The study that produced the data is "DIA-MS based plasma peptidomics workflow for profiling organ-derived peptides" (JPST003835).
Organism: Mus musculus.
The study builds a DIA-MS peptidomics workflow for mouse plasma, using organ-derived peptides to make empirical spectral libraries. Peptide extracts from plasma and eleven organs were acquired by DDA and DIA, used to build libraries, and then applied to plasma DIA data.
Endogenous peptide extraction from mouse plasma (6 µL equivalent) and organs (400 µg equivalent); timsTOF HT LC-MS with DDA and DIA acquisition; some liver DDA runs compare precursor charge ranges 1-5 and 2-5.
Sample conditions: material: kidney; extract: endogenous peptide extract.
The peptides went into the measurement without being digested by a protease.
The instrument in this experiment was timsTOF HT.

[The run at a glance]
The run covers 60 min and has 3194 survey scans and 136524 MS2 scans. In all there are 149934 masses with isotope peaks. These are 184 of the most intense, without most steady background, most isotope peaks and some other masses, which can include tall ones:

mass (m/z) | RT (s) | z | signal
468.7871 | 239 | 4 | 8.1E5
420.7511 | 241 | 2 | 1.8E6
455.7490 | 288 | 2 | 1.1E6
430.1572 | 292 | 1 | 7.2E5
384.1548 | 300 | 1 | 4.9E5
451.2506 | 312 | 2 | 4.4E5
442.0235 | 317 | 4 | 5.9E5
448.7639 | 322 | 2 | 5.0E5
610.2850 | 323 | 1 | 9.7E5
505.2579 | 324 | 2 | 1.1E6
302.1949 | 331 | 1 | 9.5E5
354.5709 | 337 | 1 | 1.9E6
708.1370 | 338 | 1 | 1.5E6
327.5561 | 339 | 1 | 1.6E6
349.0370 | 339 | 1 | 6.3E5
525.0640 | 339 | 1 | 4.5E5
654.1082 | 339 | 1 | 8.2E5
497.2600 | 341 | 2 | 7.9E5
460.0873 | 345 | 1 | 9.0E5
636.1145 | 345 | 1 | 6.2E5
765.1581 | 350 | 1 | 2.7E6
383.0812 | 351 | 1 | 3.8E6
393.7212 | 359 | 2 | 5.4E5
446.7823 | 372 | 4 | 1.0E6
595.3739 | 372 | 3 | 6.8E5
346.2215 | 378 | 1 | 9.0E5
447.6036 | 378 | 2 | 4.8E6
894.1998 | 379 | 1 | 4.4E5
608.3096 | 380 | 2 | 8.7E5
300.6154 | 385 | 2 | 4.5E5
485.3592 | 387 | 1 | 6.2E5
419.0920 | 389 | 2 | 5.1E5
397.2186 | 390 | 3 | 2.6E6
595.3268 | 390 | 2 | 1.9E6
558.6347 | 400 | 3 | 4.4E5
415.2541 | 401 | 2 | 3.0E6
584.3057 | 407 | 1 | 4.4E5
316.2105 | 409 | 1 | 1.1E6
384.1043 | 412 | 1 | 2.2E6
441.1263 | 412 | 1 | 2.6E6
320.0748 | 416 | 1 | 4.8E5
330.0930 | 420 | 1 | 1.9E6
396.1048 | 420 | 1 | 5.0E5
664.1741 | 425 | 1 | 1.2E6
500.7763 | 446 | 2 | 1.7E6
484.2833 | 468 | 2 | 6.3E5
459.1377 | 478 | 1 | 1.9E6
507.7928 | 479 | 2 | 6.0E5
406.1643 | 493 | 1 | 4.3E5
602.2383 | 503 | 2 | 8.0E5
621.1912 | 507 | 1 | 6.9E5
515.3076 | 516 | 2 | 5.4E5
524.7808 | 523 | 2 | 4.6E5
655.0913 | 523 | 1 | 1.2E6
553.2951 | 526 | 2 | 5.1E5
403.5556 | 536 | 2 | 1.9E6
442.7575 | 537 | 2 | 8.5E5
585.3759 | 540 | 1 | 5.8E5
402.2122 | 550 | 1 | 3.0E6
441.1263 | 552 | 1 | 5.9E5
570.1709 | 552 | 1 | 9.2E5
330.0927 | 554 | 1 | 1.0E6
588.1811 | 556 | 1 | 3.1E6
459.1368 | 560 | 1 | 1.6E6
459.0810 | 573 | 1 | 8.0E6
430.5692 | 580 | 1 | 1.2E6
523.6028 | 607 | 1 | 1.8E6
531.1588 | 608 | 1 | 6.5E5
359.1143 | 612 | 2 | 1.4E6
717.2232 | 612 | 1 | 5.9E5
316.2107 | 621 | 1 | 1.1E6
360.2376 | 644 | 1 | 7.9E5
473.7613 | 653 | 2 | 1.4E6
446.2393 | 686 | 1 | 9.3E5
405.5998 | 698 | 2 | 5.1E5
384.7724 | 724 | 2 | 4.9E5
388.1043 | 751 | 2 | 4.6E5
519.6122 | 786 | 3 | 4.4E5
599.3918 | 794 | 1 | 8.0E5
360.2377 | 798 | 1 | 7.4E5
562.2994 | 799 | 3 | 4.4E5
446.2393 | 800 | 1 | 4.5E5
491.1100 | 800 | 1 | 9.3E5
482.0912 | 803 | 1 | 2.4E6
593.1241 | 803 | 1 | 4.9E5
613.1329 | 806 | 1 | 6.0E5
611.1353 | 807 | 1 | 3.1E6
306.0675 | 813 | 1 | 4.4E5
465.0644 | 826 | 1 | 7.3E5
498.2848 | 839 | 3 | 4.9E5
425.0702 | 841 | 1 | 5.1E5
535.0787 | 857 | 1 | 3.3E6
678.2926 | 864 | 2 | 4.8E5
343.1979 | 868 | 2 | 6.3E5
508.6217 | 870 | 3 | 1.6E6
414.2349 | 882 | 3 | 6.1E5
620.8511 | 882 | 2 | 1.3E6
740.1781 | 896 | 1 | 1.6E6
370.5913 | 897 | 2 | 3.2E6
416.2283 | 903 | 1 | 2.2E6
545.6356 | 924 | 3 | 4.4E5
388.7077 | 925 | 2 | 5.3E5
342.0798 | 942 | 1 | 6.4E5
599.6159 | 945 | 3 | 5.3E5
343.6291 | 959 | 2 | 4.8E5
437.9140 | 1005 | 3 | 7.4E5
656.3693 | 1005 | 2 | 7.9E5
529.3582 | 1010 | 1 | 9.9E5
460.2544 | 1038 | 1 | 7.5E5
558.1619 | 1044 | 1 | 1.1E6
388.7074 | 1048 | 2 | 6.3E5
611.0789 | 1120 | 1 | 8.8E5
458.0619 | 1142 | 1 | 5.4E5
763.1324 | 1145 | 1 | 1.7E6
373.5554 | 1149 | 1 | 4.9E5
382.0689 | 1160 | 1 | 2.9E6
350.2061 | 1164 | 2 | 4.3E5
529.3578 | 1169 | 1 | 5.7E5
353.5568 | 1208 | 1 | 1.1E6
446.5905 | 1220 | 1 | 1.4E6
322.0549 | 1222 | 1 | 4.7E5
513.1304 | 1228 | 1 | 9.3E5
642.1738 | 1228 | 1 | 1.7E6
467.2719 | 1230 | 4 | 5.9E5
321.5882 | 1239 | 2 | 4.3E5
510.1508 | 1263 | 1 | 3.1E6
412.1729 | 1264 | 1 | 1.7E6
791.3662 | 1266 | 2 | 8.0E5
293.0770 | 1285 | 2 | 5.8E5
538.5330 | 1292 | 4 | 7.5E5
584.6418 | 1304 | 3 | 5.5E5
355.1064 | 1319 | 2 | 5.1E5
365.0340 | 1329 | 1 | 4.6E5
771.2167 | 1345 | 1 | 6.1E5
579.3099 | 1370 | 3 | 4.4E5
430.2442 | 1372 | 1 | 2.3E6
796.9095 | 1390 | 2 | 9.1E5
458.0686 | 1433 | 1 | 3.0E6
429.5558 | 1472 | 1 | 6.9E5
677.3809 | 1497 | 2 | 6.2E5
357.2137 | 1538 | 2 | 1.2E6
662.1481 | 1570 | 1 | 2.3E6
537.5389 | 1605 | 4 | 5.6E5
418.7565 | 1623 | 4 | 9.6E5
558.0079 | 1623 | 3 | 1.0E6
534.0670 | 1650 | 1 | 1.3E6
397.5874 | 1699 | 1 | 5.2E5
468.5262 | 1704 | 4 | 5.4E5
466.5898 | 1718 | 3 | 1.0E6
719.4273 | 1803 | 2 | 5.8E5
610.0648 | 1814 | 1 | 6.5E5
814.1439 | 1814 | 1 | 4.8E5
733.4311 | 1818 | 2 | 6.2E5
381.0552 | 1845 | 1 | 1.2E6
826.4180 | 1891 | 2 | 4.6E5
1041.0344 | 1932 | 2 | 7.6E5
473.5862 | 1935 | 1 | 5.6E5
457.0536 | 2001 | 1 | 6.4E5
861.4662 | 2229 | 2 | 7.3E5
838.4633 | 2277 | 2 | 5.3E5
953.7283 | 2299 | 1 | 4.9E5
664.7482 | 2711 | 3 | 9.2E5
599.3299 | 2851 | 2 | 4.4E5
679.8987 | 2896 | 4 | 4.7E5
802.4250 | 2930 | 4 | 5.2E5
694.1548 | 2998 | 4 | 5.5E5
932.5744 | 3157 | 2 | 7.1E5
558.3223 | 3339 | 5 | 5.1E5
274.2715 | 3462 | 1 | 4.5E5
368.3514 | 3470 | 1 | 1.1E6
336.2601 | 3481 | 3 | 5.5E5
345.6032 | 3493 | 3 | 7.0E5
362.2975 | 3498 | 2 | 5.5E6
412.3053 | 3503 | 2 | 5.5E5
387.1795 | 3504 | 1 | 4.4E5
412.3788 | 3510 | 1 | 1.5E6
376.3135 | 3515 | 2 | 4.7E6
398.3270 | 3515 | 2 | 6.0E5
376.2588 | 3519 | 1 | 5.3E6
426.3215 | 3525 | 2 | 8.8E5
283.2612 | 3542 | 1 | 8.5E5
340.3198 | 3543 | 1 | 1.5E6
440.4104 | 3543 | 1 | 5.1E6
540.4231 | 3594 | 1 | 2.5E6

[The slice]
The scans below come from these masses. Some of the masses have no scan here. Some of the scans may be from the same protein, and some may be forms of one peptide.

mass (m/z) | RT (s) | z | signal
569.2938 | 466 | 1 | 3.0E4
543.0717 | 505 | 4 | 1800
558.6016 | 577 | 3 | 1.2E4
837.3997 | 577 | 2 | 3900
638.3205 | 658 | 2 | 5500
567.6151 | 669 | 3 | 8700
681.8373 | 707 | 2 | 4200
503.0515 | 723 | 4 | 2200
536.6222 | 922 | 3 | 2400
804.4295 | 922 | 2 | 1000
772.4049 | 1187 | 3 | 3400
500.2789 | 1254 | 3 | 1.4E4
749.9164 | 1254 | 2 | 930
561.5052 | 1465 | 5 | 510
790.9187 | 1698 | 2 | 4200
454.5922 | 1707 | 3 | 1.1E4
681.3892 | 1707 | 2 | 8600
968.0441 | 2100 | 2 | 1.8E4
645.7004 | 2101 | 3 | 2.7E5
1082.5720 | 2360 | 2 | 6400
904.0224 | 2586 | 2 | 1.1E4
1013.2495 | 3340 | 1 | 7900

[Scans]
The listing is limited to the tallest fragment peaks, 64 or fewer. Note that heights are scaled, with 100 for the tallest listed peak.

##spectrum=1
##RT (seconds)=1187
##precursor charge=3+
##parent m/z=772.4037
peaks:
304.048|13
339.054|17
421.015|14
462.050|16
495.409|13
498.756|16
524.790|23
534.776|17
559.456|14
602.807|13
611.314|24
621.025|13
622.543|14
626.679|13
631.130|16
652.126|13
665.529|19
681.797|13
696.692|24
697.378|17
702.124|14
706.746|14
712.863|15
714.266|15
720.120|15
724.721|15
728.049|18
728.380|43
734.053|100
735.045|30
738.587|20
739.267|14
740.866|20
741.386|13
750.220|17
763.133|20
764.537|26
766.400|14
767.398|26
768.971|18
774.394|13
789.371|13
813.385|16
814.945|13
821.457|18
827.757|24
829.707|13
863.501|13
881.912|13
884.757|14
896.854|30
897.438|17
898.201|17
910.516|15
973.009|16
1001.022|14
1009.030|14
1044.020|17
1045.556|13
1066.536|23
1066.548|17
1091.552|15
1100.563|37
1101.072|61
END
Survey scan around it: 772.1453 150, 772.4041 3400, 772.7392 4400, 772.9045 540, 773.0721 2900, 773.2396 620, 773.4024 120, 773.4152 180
Proposed peptides:
1) GKANESSPKPAGPPPERDIASLP: 90%
From: Allograft inflammatory factor 1-like (Aif1l, Q9EQX4)
Ion assignments: b22^2+ M+1 at 1101.072, b22^2+ at 1100.563, b13^2+ at 611.314, y16^2+ at 821.457, b21^2+ at 1044.020, y19^2+ at 973.009, b10^2+ at 498.756, b22-H2O^2+ at 1091.552, precursor-H2O^3+ at 766.400, b13-NH3^2+ at 602.807

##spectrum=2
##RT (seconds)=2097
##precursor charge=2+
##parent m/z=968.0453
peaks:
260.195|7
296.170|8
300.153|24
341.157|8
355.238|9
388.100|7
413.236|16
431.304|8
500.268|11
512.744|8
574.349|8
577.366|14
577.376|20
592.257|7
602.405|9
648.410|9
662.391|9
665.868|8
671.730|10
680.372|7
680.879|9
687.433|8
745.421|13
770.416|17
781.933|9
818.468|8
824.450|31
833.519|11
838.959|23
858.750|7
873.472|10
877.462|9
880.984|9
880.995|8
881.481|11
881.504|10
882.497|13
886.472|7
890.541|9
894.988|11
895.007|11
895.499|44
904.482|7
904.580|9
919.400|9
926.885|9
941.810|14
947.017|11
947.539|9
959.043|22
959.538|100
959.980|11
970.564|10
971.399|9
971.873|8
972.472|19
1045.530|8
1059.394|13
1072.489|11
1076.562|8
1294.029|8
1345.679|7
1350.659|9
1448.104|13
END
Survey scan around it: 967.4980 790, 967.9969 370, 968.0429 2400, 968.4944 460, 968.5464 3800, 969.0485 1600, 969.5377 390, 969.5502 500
Proposed peptides:
1) (+42.01)-SVALSNRFQGGKAFGLLK: 99%
From: Allograft inflammatory factor 1-like (Aif1l, Q9EQX4)
Ion assignments: b3 at 300.153, precursor-H2O^2+ at 959.043, b7 at 770.416, b4 at 413.236, y5 at 577.366, b17^2+ at 894.988, b5 at 500.268, y8 at 833.519, y17-NH3^2+ at 895.007, y9 at 890.541, y6 at 648.410, b9 at 1045.530, y15^2+ at 818.468, b17-NH3^2+ at 886.472, y2 at 260.195

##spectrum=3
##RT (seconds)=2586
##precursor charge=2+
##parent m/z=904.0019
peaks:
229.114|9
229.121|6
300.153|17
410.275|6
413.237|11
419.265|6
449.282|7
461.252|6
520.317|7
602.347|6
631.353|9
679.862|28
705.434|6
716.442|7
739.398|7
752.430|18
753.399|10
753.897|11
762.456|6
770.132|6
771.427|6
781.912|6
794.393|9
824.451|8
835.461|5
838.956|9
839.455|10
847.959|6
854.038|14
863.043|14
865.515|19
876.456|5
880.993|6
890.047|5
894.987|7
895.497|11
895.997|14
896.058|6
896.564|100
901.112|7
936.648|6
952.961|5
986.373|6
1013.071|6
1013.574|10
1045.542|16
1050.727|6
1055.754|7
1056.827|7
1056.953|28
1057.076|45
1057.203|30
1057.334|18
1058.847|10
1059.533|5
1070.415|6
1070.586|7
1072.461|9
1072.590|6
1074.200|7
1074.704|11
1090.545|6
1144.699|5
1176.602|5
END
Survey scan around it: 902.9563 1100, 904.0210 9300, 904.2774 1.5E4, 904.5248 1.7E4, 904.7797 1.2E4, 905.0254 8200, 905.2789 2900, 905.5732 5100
Against scan 2, this peptide measures about 128.09 Da lighter. Recurring here: scan 2's b3, b4 and b9. Moved by the same mass: that scan's y5 to 449.282 (y4 here), y6 to 520.317 (y5 here), y8 to 705.434 (y7 here), y9 to 762.456 (y8 here).
Proposed peptides:
1) (+42.01)-SVALSNRFQGGKAFGLL: 99%
From: Allograft inflammatory factor 1-like (Aif1l, Q9EQX4)
Ion assignments: b13^2+ at 679.862, b3 at 300.153, b9 at 1045.542, precursor-NH3^2+ M+1 at 895.997, b14^2+ M+1 at 753.897, b4 at 413.237, precursor-NH3^2+ at 895.497, b14^2+ at 753.399, y4 at 449.282, y5 at 520.317, precursor-H2O^2+ at 894.987, y8 at 762.456, b2 at 229.121, b15^2+ at 781.912, y7 at 705.434

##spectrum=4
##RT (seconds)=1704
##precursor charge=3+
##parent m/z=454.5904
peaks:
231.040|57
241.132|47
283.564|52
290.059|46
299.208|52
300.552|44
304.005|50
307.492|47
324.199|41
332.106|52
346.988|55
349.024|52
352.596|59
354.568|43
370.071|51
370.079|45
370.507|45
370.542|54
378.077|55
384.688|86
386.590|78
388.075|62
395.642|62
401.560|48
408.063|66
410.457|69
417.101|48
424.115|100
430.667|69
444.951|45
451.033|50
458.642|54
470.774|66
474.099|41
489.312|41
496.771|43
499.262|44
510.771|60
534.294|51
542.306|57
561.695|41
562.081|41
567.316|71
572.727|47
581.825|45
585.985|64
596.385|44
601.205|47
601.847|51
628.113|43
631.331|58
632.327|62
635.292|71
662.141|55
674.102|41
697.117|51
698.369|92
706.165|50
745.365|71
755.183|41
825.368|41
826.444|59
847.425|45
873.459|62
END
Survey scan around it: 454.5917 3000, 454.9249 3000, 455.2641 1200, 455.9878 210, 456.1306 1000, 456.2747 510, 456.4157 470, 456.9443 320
Proposed peptides:
1) GSIKMNNKPLFL: 90%
From: Tensin-1 (Tns1, E9Q0S6)
Ion assignments: b7 at 745.365, b8 at 873.459, b6 at 631.331, b10^2+ at 542.306, b5-H2O at 499.262, y4 at 489.312

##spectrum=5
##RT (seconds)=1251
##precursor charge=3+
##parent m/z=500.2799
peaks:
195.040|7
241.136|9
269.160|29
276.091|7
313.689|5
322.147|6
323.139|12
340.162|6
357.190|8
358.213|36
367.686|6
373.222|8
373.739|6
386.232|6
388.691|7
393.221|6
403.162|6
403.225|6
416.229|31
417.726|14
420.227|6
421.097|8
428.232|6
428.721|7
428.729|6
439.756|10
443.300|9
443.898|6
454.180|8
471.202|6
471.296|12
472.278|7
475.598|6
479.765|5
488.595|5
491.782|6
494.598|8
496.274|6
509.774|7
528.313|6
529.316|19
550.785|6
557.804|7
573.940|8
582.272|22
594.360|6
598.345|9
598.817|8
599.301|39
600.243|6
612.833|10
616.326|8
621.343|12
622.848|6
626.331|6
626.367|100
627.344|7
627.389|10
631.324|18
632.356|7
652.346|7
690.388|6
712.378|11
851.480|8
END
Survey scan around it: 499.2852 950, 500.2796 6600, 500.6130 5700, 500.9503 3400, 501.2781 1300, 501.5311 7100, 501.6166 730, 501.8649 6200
Proposed peptides:
1) GSIKMNNKPLFLH: 99%
From: Tensin-1 (Tns1, E9Q0S6)
Ion assignments: y5 at 626.367, internal-PLF at 358.213, y3 at 416.229, y2 at 269.160, y4 at 529.316, b6 at 631.324, internal-PLFL at 471.296, y10^2+ at 621.343, y10-NH3^2+ at 612.833, internal-NNK at 357.190, precursor-NH3^3+ at 494.598, y7-NH3 at 851.480, b8-NH3^2+ at 428.721, b4 at 386.232, y8^2+ at 491.782, b8-H2O^2+ at 428.232, y5^2+ at 313.689

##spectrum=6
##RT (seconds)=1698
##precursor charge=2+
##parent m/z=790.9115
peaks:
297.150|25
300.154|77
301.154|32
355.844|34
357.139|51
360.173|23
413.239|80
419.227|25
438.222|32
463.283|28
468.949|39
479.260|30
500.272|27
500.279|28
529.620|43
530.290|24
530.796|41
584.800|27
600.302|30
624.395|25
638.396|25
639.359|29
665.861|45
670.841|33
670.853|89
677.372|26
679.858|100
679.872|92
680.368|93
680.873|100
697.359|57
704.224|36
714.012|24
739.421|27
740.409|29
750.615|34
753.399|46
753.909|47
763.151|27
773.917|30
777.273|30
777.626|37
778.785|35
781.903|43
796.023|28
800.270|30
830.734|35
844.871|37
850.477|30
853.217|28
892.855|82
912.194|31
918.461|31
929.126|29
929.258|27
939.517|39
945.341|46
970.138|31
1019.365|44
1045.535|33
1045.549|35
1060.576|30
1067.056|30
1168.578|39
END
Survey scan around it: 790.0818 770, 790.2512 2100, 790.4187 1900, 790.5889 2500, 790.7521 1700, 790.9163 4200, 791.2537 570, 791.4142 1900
Compared with scan 3, this peptide measures about 226.18 Da lighter. Shared peaks include that scan's b3, b4, b9, b13^2+ and b14^2+. Shifted by that mass: that scan's y7 to 479.260 (y5 here).
Proposed peptides:
1) (+42.01)-SVALSNRFQGGKAFG: 99%
From: Allograft inflammatory factor 1-like (Aif1l, Q9EQX4)
Ion assignments: b13^2+ at 679.858, b13-H2O^2+ at 670.853, b4 at 413.239, b3 at 300.154, b14^2+ at 753.399, precursor-H2O^2+ at 781.903, y11 at 1168.578, b9 at 1045.549, y5 at 479.260, y11^2+ at 584.800, b5 at 500.272

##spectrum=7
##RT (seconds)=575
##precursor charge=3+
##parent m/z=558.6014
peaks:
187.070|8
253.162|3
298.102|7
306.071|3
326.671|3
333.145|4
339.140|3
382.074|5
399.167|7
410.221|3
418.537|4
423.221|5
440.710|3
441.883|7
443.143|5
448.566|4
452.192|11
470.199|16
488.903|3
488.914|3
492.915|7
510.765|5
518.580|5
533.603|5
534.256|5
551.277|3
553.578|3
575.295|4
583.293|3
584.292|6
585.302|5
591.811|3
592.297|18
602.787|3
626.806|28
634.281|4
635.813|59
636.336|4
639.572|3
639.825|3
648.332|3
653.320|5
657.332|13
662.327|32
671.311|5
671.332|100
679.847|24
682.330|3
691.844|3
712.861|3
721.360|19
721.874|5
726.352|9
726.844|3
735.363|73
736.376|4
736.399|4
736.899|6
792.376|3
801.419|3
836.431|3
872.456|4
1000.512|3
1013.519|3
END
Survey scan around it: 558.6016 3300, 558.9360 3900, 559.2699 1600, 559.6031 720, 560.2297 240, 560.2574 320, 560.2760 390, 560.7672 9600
Proposed peptides:
1) SSHSAPIRPSYSAQEG: 99%
From: Tensin-1 (Tns1, E9Q0S6)
Ion assignments: b13^2+ at 671.332, b14^2+ at 735.363, b12^2+ at 635.813, b7-H2O at 662.327, b12-H2O^2+ at 626.806, b11^2+ at 592.297, b5 at 470.199, b5-H2O at 452.192, b14-H2O^2+ at 726.352, y2-H2O at 187.070, b4 at 399.167, b10^2+ at 510.765, internal-PSYSAQ at 634.281, y3 at 333.145, b11-H2O^2+ at 583.293, b14-NH3^2+ at 726.844, b8 at 836.431

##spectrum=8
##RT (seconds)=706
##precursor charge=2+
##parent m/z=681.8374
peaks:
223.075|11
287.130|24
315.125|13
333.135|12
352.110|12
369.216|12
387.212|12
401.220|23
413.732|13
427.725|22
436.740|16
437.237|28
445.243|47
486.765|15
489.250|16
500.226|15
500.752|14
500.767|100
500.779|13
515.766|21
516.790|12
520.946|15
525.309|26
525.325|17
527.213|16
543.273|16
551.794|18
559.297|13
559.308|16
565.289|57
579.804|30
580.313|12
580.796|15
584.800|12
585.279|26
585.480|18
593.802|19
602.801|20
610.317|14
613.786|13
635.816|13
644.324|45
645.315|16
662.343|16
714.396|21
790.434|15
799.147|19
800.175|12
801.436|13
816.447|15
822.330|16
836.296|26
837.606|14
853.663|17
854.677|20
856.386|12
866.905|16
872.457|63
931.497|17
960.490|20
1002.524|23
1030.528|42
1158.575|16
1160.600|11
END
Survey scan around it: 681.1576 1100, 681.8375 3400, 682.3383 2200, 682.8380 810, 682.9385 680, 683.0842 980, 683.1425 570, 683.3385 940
Against scan 7, the neutral mass is about 311.12 Da lighter. Recurring here: scan 7's y3. Moved by the same mass, divided by the ion's charge: scan 7's b8 to 525.309 (b5 here), b11^2+ to 436.740 (b8^2+ here), b13^2+ to 515.766 (b10^2+ here), b14^2+ to 579.804 (b11^2+ here).
Proposed peptides:
1) SAPIRPSYSAQEG: 99%
From: Tensin-1 (Tns1, E9Q0S6)
Ion assignments: b8 at 872.457, b12^2+ at 644.324, b10 at 1030.528, b11^2+ at 579.804, b5 at 525.309, b8-H2O^2+ at 427.725, internal-PIRPSY at 714.396, b10^2+ at 515.766, y11^2+ at 602.801, y11-H2O^2+ at 593.802, b11 at 1158.575, b8^2+ at 436.740, y3-H2O at 315.125, b12-NH3^2+ at 635.816, b4 at 369.216, y3 at 333.135

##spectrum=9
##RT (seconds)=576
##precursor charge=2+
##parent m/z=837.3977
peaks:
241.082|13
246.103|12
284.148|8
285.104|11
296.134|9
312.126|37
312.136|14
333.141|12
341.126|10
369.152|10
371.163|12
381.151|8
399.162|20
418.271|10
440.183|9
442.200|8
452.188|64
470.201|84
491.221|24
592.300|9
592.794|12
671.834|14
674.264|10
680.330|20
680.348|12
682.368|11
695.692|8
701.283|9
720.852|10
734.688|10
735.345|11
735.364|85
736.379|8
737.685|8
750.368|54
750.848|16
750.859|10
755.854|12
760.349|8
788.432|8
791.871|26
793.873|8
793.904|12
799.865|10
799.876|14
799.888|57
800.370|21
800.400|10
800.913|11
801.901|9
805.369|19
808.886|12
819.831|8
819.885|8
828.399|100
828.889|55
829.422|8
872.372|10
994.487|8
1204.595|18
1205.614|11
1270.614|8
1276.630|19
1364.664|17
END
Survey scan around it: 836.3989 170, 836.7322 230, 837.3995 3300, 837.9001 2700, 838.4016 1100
Same neutral mass as scan 7, at another charge and at about the same time. Recurring here: that scan's b4, b5, b11^2+, b14^2+ and y3.
Proposed peptides:
1) SSHSAPIRPSYSAQEG: 99%
From: Tensin-1 (Tns1, E9Q0S6)
Ion assignments: precursor-H2O^2+ at 828.399, b14^2+ at 735.364, b5 at 470.201, b5-H2O at 452.188, precursor-NH3^2+ at 828.889, y14^2+ at 750.368, b3 at 312.126, b7 at 680.330, b4 at 399.162, y11 at 1204.595, b15^2+ at 799.876, y3 at 333.141, b11^2+ at 592.300, internal-HSA at 296.134, b4-H2O at 381.151, y15^2+ at 793.873, b12 at 1270.614

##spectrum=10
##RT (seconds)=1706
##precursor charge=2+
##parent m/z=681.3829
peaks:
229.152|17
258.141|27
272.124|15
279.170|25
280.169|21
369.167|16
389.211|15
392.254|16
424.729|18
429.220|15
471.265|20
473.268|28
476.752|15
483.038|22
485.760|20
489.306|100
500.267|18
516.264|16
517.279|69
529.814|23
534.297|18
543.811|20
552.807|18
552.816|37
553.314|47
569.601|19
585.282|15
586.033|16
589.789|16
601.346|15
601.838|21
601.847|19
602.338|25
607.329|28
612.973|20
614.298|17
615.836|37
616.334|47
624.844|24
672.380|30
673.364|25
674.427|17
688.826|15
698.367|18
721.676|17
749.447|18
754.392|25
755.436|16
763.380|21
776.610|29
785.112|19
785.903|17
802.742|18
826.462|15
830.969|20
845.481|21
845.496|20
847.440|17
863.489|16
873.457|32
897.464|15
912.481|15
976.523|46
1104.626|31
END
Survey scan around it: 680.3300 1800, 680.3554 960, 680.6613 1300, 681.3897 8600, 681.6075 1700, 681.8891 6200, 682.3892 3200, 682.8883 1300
Against scan 5, the neutral mass is about 137.07 Da lighter. Moved by the same mass, divided by the ion's charge: scan 5's y3 to 279.170 (y2 here), y4 to 392.254 (y3 here), y5 to 489.306 (y4 here), y10^2+ to 552.816 (y9^2+ here).
Proposed peptides:
1) GSIKMNNKPLFL: 99%
From: Tensin-1 (Tns1, E9Q0S6)
Ion assignments: y4 at 489.306, b5 at 517.279, y9^2+ M+1 at 553.314, b11^2+ M+1 at 616.334, y8 at 976.523, b11^2+ at 615.836, y9^2+ at 552.816, b8 at 873.457, y9 at 1104.626, precursor-H2O^2+ at 672.380, b11-NH3^2+ at 607.329, b3 at 258.141, y2 at 279.170, y7 at 845.481, b9^2+ at 485.760, b6-NH3 at 614.298, y3 at 392.254, b9-H2O^2+ at 476.752

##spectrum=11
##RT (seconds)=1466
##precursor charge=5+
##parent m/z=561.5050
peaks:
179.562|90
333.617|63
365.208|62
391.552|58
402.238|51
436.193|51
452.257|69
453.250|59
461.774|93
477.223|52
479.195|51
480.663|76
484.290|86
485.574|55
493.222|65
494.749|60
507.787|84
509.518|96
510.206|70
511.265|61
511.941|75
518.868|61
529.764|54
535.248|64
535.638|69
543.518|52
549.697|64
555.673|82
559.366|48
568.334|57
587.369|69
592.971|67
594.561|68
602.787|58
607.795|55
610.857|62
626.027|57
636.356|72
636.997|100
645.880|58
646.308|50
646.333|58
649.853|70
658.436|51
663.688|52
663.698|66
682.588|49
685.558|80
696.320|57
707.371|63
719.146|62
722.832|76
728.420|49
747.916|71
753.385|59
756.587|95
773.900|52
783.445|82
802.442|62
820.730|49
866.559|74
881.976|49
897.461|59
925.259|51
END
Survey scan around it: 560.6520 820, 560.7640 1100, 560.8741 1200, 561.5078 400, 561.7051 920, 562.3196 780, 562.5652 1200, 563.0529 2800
Proposed peptides: no peptide assigned

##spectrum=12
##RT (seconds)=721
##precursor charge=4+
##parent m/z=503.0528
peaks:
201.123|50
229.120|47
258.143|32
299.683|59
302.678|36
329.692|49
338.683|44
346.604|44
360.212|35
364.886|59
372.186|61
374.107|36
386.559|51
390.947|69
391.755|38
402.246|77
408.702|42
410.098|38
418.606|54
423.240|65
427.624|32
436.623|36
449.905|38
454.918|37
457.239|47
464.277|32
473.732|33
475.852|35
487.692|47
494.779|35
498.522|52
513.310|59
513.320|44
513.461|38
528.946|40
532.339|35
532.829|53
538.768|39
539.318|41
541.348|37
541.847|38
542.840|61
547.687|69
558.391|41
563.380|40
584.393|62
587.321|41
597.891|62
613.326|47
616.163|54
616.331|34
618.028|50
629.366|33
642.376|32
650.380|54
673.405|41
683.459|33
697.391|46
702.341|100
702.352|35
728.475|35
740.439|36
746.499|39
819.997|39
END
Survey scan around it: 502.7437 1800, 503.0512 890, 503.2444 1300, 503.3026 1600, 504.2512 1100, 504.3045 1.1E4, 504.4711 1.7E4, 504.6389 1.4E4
Proposed peptides:
1) RDLKVVKKNILDSKPAAN: 90%
From: Coronin-1C (Coro1c, Q9WUM4)
Ion assignments: y7 at 702.341, b10^2+ at 597.891, y4 at 372.186, b4 at 513.310, b9-NH3^2+ at 532.829, y6 at 587.321, b9^2+ M+1 at 541.847, b9^2+ at 541.348, b11^3+ at 436.623, y14-NH3^2+ at 740.439, b9-H2O^2+ at 532.339

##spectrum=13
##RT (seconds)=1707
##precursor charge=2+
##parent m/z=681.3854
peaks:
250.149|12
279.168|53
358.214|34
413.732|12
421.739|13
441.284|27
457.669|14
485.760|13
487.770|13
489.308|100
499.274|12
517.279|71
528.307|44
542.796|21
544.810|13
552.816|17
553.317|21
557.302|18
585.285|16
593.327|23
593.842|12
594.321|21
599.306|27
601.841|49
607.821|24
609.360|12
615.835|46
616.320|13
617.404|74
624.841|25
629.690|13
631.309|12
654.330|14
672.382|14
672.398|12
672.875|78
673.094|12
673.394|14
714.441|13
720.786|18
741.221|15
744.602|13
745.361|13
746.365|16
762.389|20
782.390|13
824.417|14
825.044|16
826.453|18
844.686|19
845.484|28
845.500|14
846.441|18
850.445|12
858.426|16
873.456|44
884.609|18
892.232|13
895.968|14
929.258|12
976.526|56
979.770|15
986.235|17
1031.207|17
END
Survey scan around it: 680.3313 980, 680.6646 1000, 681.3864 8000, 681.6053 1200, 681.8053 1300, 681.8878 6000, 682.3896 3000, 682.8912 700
The same precursor as scan 10 and at about the same time. Recurring here: scan 10's b8, b9^2+, b11^2+, y2, y4, y7, y8 and y9^2+.
Proposed peptides:
1) GSIKMNNKPLFL: 99%
From: Tensin-1 (Tns1, E9Q0S6)
Ion assignments: y4 at 489.308, precursor-NH3^2+ at 672.875, y5 at 617.404, b5 at 517.279, y8 at 976.526, y2 at 279.168, b11^2+ at 615.835, b8 at 873.456, internal-PLF at 358.214, y7 at 845.484, y9^2+ M+1 at 553.317, y9^2+ at 552.816, precursor-H2O^2+ at 672.382, b7 at 745.361, b9^2+ at 485.760, y10^2+ at 609.360, b5-H2O at 499.274

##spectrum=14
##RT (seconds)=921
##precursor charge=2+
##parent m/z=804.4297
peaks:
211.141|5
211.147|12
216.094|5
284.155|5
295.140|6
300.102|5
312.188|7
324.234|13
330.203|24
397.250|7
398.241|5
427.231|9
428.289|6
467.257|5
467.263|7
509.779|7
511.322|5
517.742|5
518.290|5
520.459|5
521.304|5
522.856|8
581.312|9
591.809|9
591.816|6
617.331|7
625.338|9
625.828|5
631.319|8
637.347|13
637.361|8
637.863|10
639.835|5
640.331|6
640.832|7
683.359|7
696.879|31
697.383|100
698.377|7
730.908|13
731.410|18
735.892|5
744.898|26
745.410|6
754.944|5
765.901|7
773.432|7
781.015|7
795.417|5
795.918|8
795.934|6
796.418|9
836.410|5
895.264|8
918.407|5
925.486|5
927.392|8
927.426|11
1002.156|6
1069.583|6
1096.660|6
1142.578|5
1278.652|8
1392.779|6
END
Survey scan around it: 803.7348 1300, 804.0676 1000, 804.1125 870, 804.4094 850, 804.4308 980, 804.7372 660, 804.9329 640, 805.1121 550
Proposed peptides:
1) SQPLLGSSRQSHPLT: 90%
From: Tensin-1 (Tns1, E9Q0S6)
Ion assignments: y13^2+ at 696.879, b14^2+ at 744.898, y3 at 330.203, precursor-NH3^2+ M+1 at 796.418, b12 at 1278.652, precursor-NH3^2+ at 795.918, b12-NH3^2+ at 631.319, y4 at 467.263, b12^2+ M+2 at 640.832, y3-H2O at 312.188, y11^2+ at 591.816, b12^2+ M+1 at 640.331, y13 at 1392.779, b3-H2O at 295.140, b5-H2O at 521.304, b12^2+ at 639.835, b14-H2O^2+ at 735.892, precursor-H2O^2+ at 795.417, y8 at 925.486, b2 at 216.094

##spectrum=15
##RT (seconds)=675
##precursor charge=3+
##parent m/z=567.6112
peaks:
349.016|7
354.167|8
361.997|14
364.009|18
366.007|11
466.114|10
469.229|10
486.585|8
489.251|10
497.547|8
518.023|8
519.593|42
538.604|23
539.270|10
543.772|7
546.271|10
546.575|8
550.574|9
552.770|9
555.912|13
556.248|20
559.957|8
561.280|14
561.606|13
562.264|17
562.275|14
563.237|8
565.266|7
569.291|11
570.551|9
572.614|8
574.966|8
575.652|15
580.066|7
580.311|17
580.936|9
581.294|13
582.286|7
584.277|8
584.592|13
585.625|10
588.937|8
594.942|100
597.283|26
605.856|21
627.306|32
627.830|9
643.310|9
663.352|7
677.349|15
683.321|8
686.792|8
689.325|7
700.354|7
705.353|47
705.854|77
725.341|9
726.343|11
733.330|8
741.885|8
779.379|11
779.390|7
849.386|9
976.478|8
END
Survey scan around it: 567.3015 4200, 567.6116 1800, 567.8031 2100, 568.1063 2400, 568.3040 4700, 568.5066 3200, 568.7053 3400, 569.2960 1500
Proposed peptides:
1) SGFGVDREKQGAMYR: 99%
From: Tensin-1 (Tns1, E9Q0S6)
Ion assignments: y12^2+ M+1 at 705.854, y12^2+ at 705.353, y13^3+ at 519.593, y10^2+ at 627.306, y5 at 597.283, y14^3+ at 538.604, y9-NH3^2+ at 561.280, precursor-H2O^3+ at 561.606, b11^2+ at 581.294, y3 at 469.229, y6 at 725.341, b10^2+ at 552.770, b9 at 976.478, b6 at 563.237, b10-H2O^2+ at 543.772

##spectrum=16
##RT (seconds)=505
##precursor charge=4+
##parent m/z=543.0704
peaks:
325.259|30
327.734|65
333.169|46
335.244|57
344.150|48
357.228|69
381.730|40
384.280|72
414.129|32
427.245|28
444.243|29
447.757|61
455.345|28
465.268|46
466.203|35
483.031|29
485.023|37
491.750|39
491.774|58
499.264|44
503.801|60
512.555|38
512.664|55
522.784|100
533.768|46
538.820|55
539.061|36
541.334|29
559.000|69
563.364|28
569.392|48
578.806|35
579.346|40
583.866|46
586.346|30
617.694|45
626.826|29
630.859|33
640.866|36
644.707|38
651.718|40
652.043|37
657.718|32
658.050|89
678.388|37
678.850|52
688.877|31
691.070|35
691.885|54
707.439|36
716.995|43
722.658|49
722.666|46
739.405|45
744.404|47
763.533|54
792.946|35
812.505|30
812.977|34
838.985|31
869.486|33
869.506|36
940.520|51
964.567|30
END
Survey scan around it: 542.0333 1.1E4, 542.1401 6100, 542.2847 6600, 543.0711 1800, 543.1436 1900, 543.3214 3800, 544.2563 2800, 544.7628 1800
Proposed peptides:
1) VVKKNILDSKPAANKKSELS: 60%
2) anything else: 40%
From: Coronin-1C (Coro1c, Q9WUM4), if the peptide is right
Ion assignments: y10^2+ at 522.784, precursor-NH3^4+ at 538.820, y13-H2O^2+ at 678.850, y14^2+ at 744.404, y18^3+ at 657.718, b10^2+ at 563.364

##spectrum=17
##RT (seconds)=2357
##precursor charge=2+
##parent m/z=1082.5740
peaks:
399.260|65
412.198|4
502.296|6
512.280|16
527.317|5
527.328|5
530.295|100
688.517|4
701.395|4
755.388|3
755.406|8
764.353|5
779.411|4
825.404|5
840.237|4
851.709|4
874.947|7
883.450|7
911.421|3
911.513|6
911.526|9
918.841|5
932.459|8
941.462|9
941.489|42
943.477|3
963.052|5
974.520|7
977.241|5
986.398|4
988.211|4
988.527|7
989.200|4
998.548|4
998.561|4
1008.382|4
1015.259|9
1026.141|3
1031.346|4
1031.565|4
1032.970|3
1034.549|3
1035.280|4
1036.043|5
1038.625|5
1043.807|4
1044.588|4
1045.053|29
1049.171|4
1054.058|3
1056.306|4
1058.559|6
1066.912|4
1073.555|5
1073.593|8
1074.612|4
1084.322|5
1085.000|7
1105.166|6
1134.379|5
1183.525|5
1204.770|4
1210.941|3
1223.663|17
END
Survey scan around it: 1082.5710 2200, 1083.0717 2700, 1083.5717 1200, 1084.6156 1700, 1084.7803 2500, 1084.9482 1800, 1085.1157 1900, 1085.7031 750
Proposed peptides:
1) KSQSVPGAWPGASPLSSQPLLG: 90%
From: Tensin-1 (Tns1, E9Q0S6)
Ion assignments: b5 at 530.295, y4 at 399.260, b9 at 941.489, b21^2+ at 1045.053, y13 at 1223.663, b5-H2O at 512.280, y9 at 911.526, b8 at 755.406, b20^2+ at 988.527, b18^2+ at 883.450, b18-NH3^2+ at 874.947, a5 at 502.296, y5 at 527.317, b21-H2O^2+ at 1036.043, precursor-H2O^2+ at 1073.555, internal-PGAW at 412.198, y10 at 998.548, y7 at 701.395

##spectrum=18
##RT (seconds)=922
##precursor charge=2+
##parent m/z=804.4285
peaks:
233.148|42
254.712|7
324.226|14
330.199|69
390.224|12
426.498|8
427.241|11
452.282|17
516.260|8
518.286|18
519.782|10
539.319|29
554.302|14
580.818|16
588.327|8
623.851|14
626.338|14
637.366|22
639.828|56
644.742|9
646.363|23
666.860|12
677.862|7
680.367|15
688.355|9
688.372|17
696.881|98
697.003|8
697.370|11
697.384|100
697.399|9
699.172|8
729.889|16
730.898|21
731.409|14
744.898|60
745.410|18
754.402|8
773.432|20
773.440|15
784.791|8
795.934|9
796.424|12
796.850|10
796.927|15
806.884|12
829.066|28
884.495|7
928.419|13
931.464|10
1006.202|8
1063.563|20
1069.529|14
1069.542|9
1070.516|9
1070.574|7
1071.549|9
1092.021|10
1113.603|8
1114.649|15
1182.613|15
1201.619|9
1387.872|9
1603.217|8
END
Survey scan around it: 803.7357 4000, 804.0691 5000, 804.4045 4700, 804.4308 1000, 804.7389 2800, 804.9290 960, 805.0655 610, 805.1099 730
The same precursor as scan 14 and at about the same time. Shared peaks include scan 14's b12^2+, b14^2+, y3 and y13^2+.
Proposed peptides:
1) SQPLLGSSRQSHPLT: 99%
From: Tensin-1 (Tns1, E9Q0S6)
Ion assignments: y13^2+ M+1 at 697.384, y13^2+ at 696.881, y3 at 330.199, b14^2+ at 744.898, b12^2+ at 639.828, y2 at 233.148, b5 at 539.319, internal-QPLL at 452.282, y13-NH3^2+ at 688.372, y11 at 1182.613, internal-PLL at 324.226, y5 at 554.302, b13^2+ at 688.355, y10 at 1069.542

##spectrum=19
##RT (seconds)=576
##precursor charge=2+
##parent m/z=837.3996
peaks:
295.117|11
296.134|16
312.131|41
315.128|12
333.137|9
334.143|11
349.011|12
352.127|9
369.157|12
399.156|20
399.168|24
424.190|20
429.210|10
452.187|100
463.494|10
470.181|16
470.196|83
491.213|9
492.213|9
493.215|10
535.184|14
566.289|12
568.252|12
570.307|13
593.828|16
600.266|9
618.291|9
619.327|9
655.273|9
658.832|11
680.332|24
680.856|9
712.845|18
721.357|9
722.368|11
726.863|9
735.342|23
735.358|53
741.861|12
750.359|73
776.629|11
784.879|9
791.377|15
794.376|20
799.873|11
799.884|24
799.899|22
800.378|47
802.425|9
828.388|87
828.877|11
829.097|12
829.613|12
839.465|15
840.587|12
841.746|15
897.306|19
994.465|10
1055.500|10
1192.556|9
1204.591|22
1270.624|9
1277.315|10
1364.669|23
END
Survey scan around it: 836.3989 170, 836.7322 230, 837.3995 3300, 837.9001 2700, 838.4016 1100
Same neutral mass as scan 7, at another charge and at about the same time. Shared peaks include scan 7's b4, b5, b14^2+ and y3.
Proposed peptides:
1) SSHSAPIRPSYSAQEG: 99%
From: Tensin-1 (Tns1, E9Q0S6)
Ion assignments: b5-H2O at 452.187, precursor-H2O^2+ at 828.388, b5 at 470.196, y14^2+ at 750.359, b14^2+ at 735.358, b3 at 312.131, b7 at 680.332, b4 at 399.168, b15^2+ at 799.884, y11 at 1204.591, internal-HSA at 296.134, b15-NH3^2+ at 791.377, y14-NH3^2+ at 741.861, y3-H2O at 315.128, precursor-NH3^2+ at 828.877, y9 at 994.465, y3 at 333.137, b12 at 1270.624, y15-H2O^2+ at 784.879, y5 at 491.213

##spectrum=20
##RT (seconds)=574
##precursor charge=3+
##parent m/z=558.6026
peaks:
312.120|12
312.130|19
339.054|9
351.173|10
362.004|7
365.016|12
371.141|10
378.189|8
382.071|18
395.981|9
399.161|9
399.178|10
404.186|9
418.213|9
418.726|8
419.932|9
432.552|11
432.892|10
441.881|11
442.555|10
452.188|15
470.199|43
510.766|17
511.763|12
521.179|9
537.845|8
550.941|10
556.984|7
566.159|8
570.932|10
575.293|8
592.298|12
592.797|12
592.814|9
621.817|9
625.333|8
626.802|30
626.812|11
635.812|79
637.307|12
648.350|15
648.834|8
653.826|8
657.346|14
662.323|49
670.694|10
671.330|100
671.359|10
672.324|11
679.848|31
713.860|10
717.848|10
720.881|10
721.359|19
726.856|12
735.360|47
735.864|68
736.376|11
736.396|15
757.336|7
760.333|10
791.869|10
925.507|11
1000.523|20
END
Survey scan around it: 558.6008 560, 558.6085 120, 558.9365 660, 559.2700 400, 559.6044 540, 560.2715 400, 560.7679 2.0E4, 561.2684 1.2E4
The same neutral mass as scan 19, in a different charge state and at about the same time. Shared peaks include that scan's b3, b4, b5 and b14^2+.
Proposed peptides:
1) SSHSAPIRPSYSAQEG: 99%
From: Tensin-1 (Tns1, E9Q0S6)
Ion assignments: b13^2+ at 671.330, b12^2+ at 635.812, b14^2+ M+1 at 735.864, b7-H2O at 662.323, b14^2+ at 735.360, b5 at 470.199, b3 at 312.130, b10^2+ at 510.766, b5-H2O at 452.188, b11^2+ M+1 at 592.797, b14-NH3^2+ at 726.856, b11^2+ at 592.298, b12-H2O^2+ at 626.812, b4 at 399.161, b8^2+ at 418.726

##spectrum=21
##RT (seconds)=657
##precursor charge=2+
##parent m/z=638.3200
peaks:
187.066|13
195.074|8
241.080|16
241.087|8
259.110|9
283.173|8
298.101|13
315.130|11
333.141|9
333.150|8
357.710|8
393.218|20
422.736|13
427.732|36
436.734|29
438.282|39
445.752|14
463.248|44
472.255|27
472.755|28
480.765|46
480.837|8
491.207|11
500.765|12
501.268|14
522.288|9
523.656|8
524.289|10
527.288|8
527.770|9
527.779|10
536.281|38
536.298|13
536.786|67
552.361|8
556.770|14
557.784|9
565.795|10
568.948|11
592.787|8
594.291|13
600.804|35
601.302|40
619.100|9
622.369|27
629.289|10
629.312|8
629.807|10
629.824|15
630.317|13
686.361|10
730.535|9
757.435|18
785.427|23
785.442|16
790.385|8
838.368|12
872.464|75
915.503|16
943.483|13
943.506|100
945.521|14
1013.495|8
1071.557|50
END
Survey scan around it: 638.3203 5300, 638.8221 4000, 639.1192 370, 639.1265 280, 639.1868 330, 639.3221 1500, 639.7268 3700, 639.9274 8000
Relative to scan 8, this peptide measures about 87.03 Da lighter. Shared peaks include that scan's y3. Shifted by that mass, divided by the ion's charge: scan 8's b5 to 438.282 (b4 here), b8 to 785.427 (b7 here), b8^2+ to 393.218 (b7^2+ here), b10 to 943.506 (b9 here), b10^2+ to 472.255 (b9^2+ here).
Proposed peptides:
1) APIRPSYSAQEG: 99%
From: Tensin-1 (Tns1, E9Q0S6)
Ion assignments: b9 at 943.506, b8 at 872.464, b10 at 1071.557, b9-H2O^2+ at 463.248, b11^2+ M+1 at 601.302, b4 at 438.282, b10^2+ at 536.281, b8-H2O^2+ at 427.732, b11^2+ at 600.804, b8^2+ at 436.734, b9^2+ M+1 at 472.755, b6 at 622.369, b9^2+ at 472.255, b7 at 785.427, b7^2+ at 393.218, a7 at 757.435, a9 at 915.503, y11-NH3^2+ at 594.291, y8 at 838.368, y3-H2O at 315.130, y5 at 491.207, precursor-NH3^2+ at 629.807, y3 at 333.141, b10-NH3^2+ at 527.770, precursor-H2O^2+ at 629.312

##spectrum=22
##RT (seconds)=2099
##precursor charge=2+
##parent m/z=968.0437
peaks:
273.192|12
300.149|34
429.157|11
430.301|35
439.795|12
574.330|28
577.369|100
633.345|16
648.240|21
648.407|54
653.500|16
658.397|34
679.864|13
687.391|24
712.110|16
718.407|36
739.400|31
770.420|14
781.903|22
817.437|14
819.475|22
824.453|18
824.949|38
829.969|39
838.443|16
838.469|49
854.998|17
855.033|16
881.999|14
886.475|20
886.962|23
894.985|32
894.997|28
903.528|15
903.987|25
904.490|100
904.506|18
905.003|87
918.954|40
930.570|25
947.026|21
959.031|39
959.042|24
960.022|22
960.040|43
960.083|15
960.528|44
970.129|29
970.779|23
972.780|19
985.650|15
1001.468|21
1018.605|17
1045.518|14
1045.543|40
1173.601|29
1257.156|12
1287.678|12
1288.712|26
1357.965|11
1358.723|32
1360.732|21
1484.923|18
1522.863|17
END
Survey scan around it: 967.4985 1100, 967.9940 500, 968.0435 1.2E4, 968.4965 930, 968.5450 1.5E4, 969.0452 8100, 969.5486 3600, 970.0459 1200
Same precursor as scan 2 and at about the same time. Recurring here: scan 2's b3, b7, b9, b17^2+, y5 and y6.
Proposed peptides:
1) (+42.01)-SVALSNRFQGGKAFGLLK: 99%
From: Allograft inflammatory factor 1-like (Aif1l, Q9EQX4)
Ion assignments: y5 at 577.369, y6 at 648.407, b9 at 1045.543, y13^2+ at 718.407, y4 at 430.301, b3 at 300.149, b13 at 1358.723, b17^2+ at 894.997, precursor-H2O^2+ at 959.042, b15^2+ at 781.903, b17-NH3^2+ at 886.475, y14 at 1522.863, y10 at 1018.605, b16^2+ at 838.443, y17^2+ at 903.528, b7 at 770.420, b13^2+ at 679.864, b12 at 1287.678

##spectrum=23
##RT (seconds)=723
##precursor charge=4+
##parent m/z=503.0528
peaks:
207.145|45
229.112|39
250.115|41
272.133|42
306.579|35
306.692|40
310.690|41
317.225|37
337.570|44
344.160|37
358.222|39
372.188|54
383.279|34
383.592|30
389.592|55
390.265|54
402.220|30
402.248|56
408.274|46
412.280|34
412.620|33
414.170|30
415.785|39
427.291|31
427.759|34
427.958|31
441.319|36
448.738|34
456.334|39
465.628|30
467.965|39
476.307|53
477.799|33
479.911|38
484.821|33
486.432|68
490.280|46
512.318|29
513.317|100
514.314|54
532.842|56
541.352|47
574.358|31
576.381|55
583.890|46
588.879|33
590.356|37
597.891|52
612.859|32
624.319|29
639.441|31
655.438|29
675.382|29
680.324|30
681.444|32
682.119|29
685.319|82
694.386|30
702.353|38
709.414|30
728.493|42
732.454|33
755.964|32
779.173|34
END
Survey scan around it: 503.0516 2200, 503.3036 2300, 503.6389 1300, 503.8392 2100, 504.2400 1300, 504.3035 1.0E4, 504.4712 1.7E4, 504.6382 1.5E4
The same precursor as scan 12 and at about the same time. The peaks in common include that scan's b4, b9^2+, b10^2+, y4 and y7.
Proposed peptides:
1) RDLKVVKKNILDSKPAAN: 90%
From: Coronin-1C (Coro1c, Q9WUM4)
Ion assignments: b4 at 513.317, y7-NH3 at 685.319, b9-NH3^2+ at 532.842, y4 at 372.188, b10^2+ at 597.891, b9^2+ at 541.352, b2 at 272.133, b5^2+ at 306.692, y7 at 702.353, b10-H2O^2+ at 588.879

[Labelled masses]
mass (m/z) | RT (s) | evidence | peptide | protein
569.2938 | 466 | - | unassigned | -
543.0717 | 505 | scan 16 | VVKKNILDSKPAANKKSELS (uncertain) | Coro1c, if the peptide is right
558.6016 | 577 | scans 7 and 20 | SSHSAPIRPSYSAQEG | Tns1
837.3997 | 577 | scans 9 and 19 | SSHSAPIRPSYSAQEG | Tns1
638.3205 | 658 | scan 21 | APIRPSYSAQEG | Tns1
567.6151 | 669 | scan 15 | SGFGVDREKQGAMYR | Tns1
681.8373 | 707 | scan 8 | SAPIRPSYSAQEG | Tns1
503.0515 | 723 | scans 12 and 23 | RDLKVVKKNILDSKPAAN | Coro1c
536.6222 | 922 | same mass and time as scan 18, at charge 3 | SQPLLGSSRQSHPLT | Tns1
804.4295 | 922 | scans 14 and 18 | SQPLLGSSRQSHPLT | Tns1
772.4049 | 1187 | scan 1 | GKANESSPKPAGPPPERDIASLP | Aif1l
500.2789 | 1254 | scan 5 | GSIKMNNKPLFLH | Tns1
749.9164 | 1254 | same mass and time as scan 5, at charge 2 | GSIKMNNKPLFLH | Tns1
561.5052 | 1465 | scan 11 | unassigned | -
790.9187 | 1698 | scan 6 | (+42.01)-SVALSNRFQGGKAFG | Aif1l
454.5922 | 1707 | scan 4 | GSIKMNNKPLFL | Tns1
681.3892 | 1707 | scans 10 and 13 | GSIKMNNKPLFL | Tns1
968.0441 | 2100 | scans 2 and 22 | (+42.01)-SVALSNRFQGGKAFGLLK | Aif1l
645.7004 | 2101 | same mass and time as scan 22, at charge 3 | (+42.01)-SVALSNRFQGGKAFGLLK | Aif1l
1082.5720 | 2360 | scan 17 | KSQSVPGAWPGASPLSSQPLLG | Tns1
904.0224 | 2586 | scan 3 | (+42.01)-SVALSNRFQGGKAFGLL | Aif1l
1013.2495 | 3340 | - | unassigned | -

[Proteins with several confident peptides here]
- Scans 1, 2, 3, 6 and 22: 4 peptides of Allograft inflammatory factor 1-like (Aif1l, Q9EQX4). These scans cover residues 2-19 and 128-150 of its 150 residues.
- Scans 4, 5, 7, 8, 9, 10, 13, 14, 15, 17, 18, 19, 20 and 21: 8 peptides of Tensin-1 (Tns1, E9Q0S6). These scans cover residues 346-358, 616-630, 743-758 and 896-926 of its 1888 residues.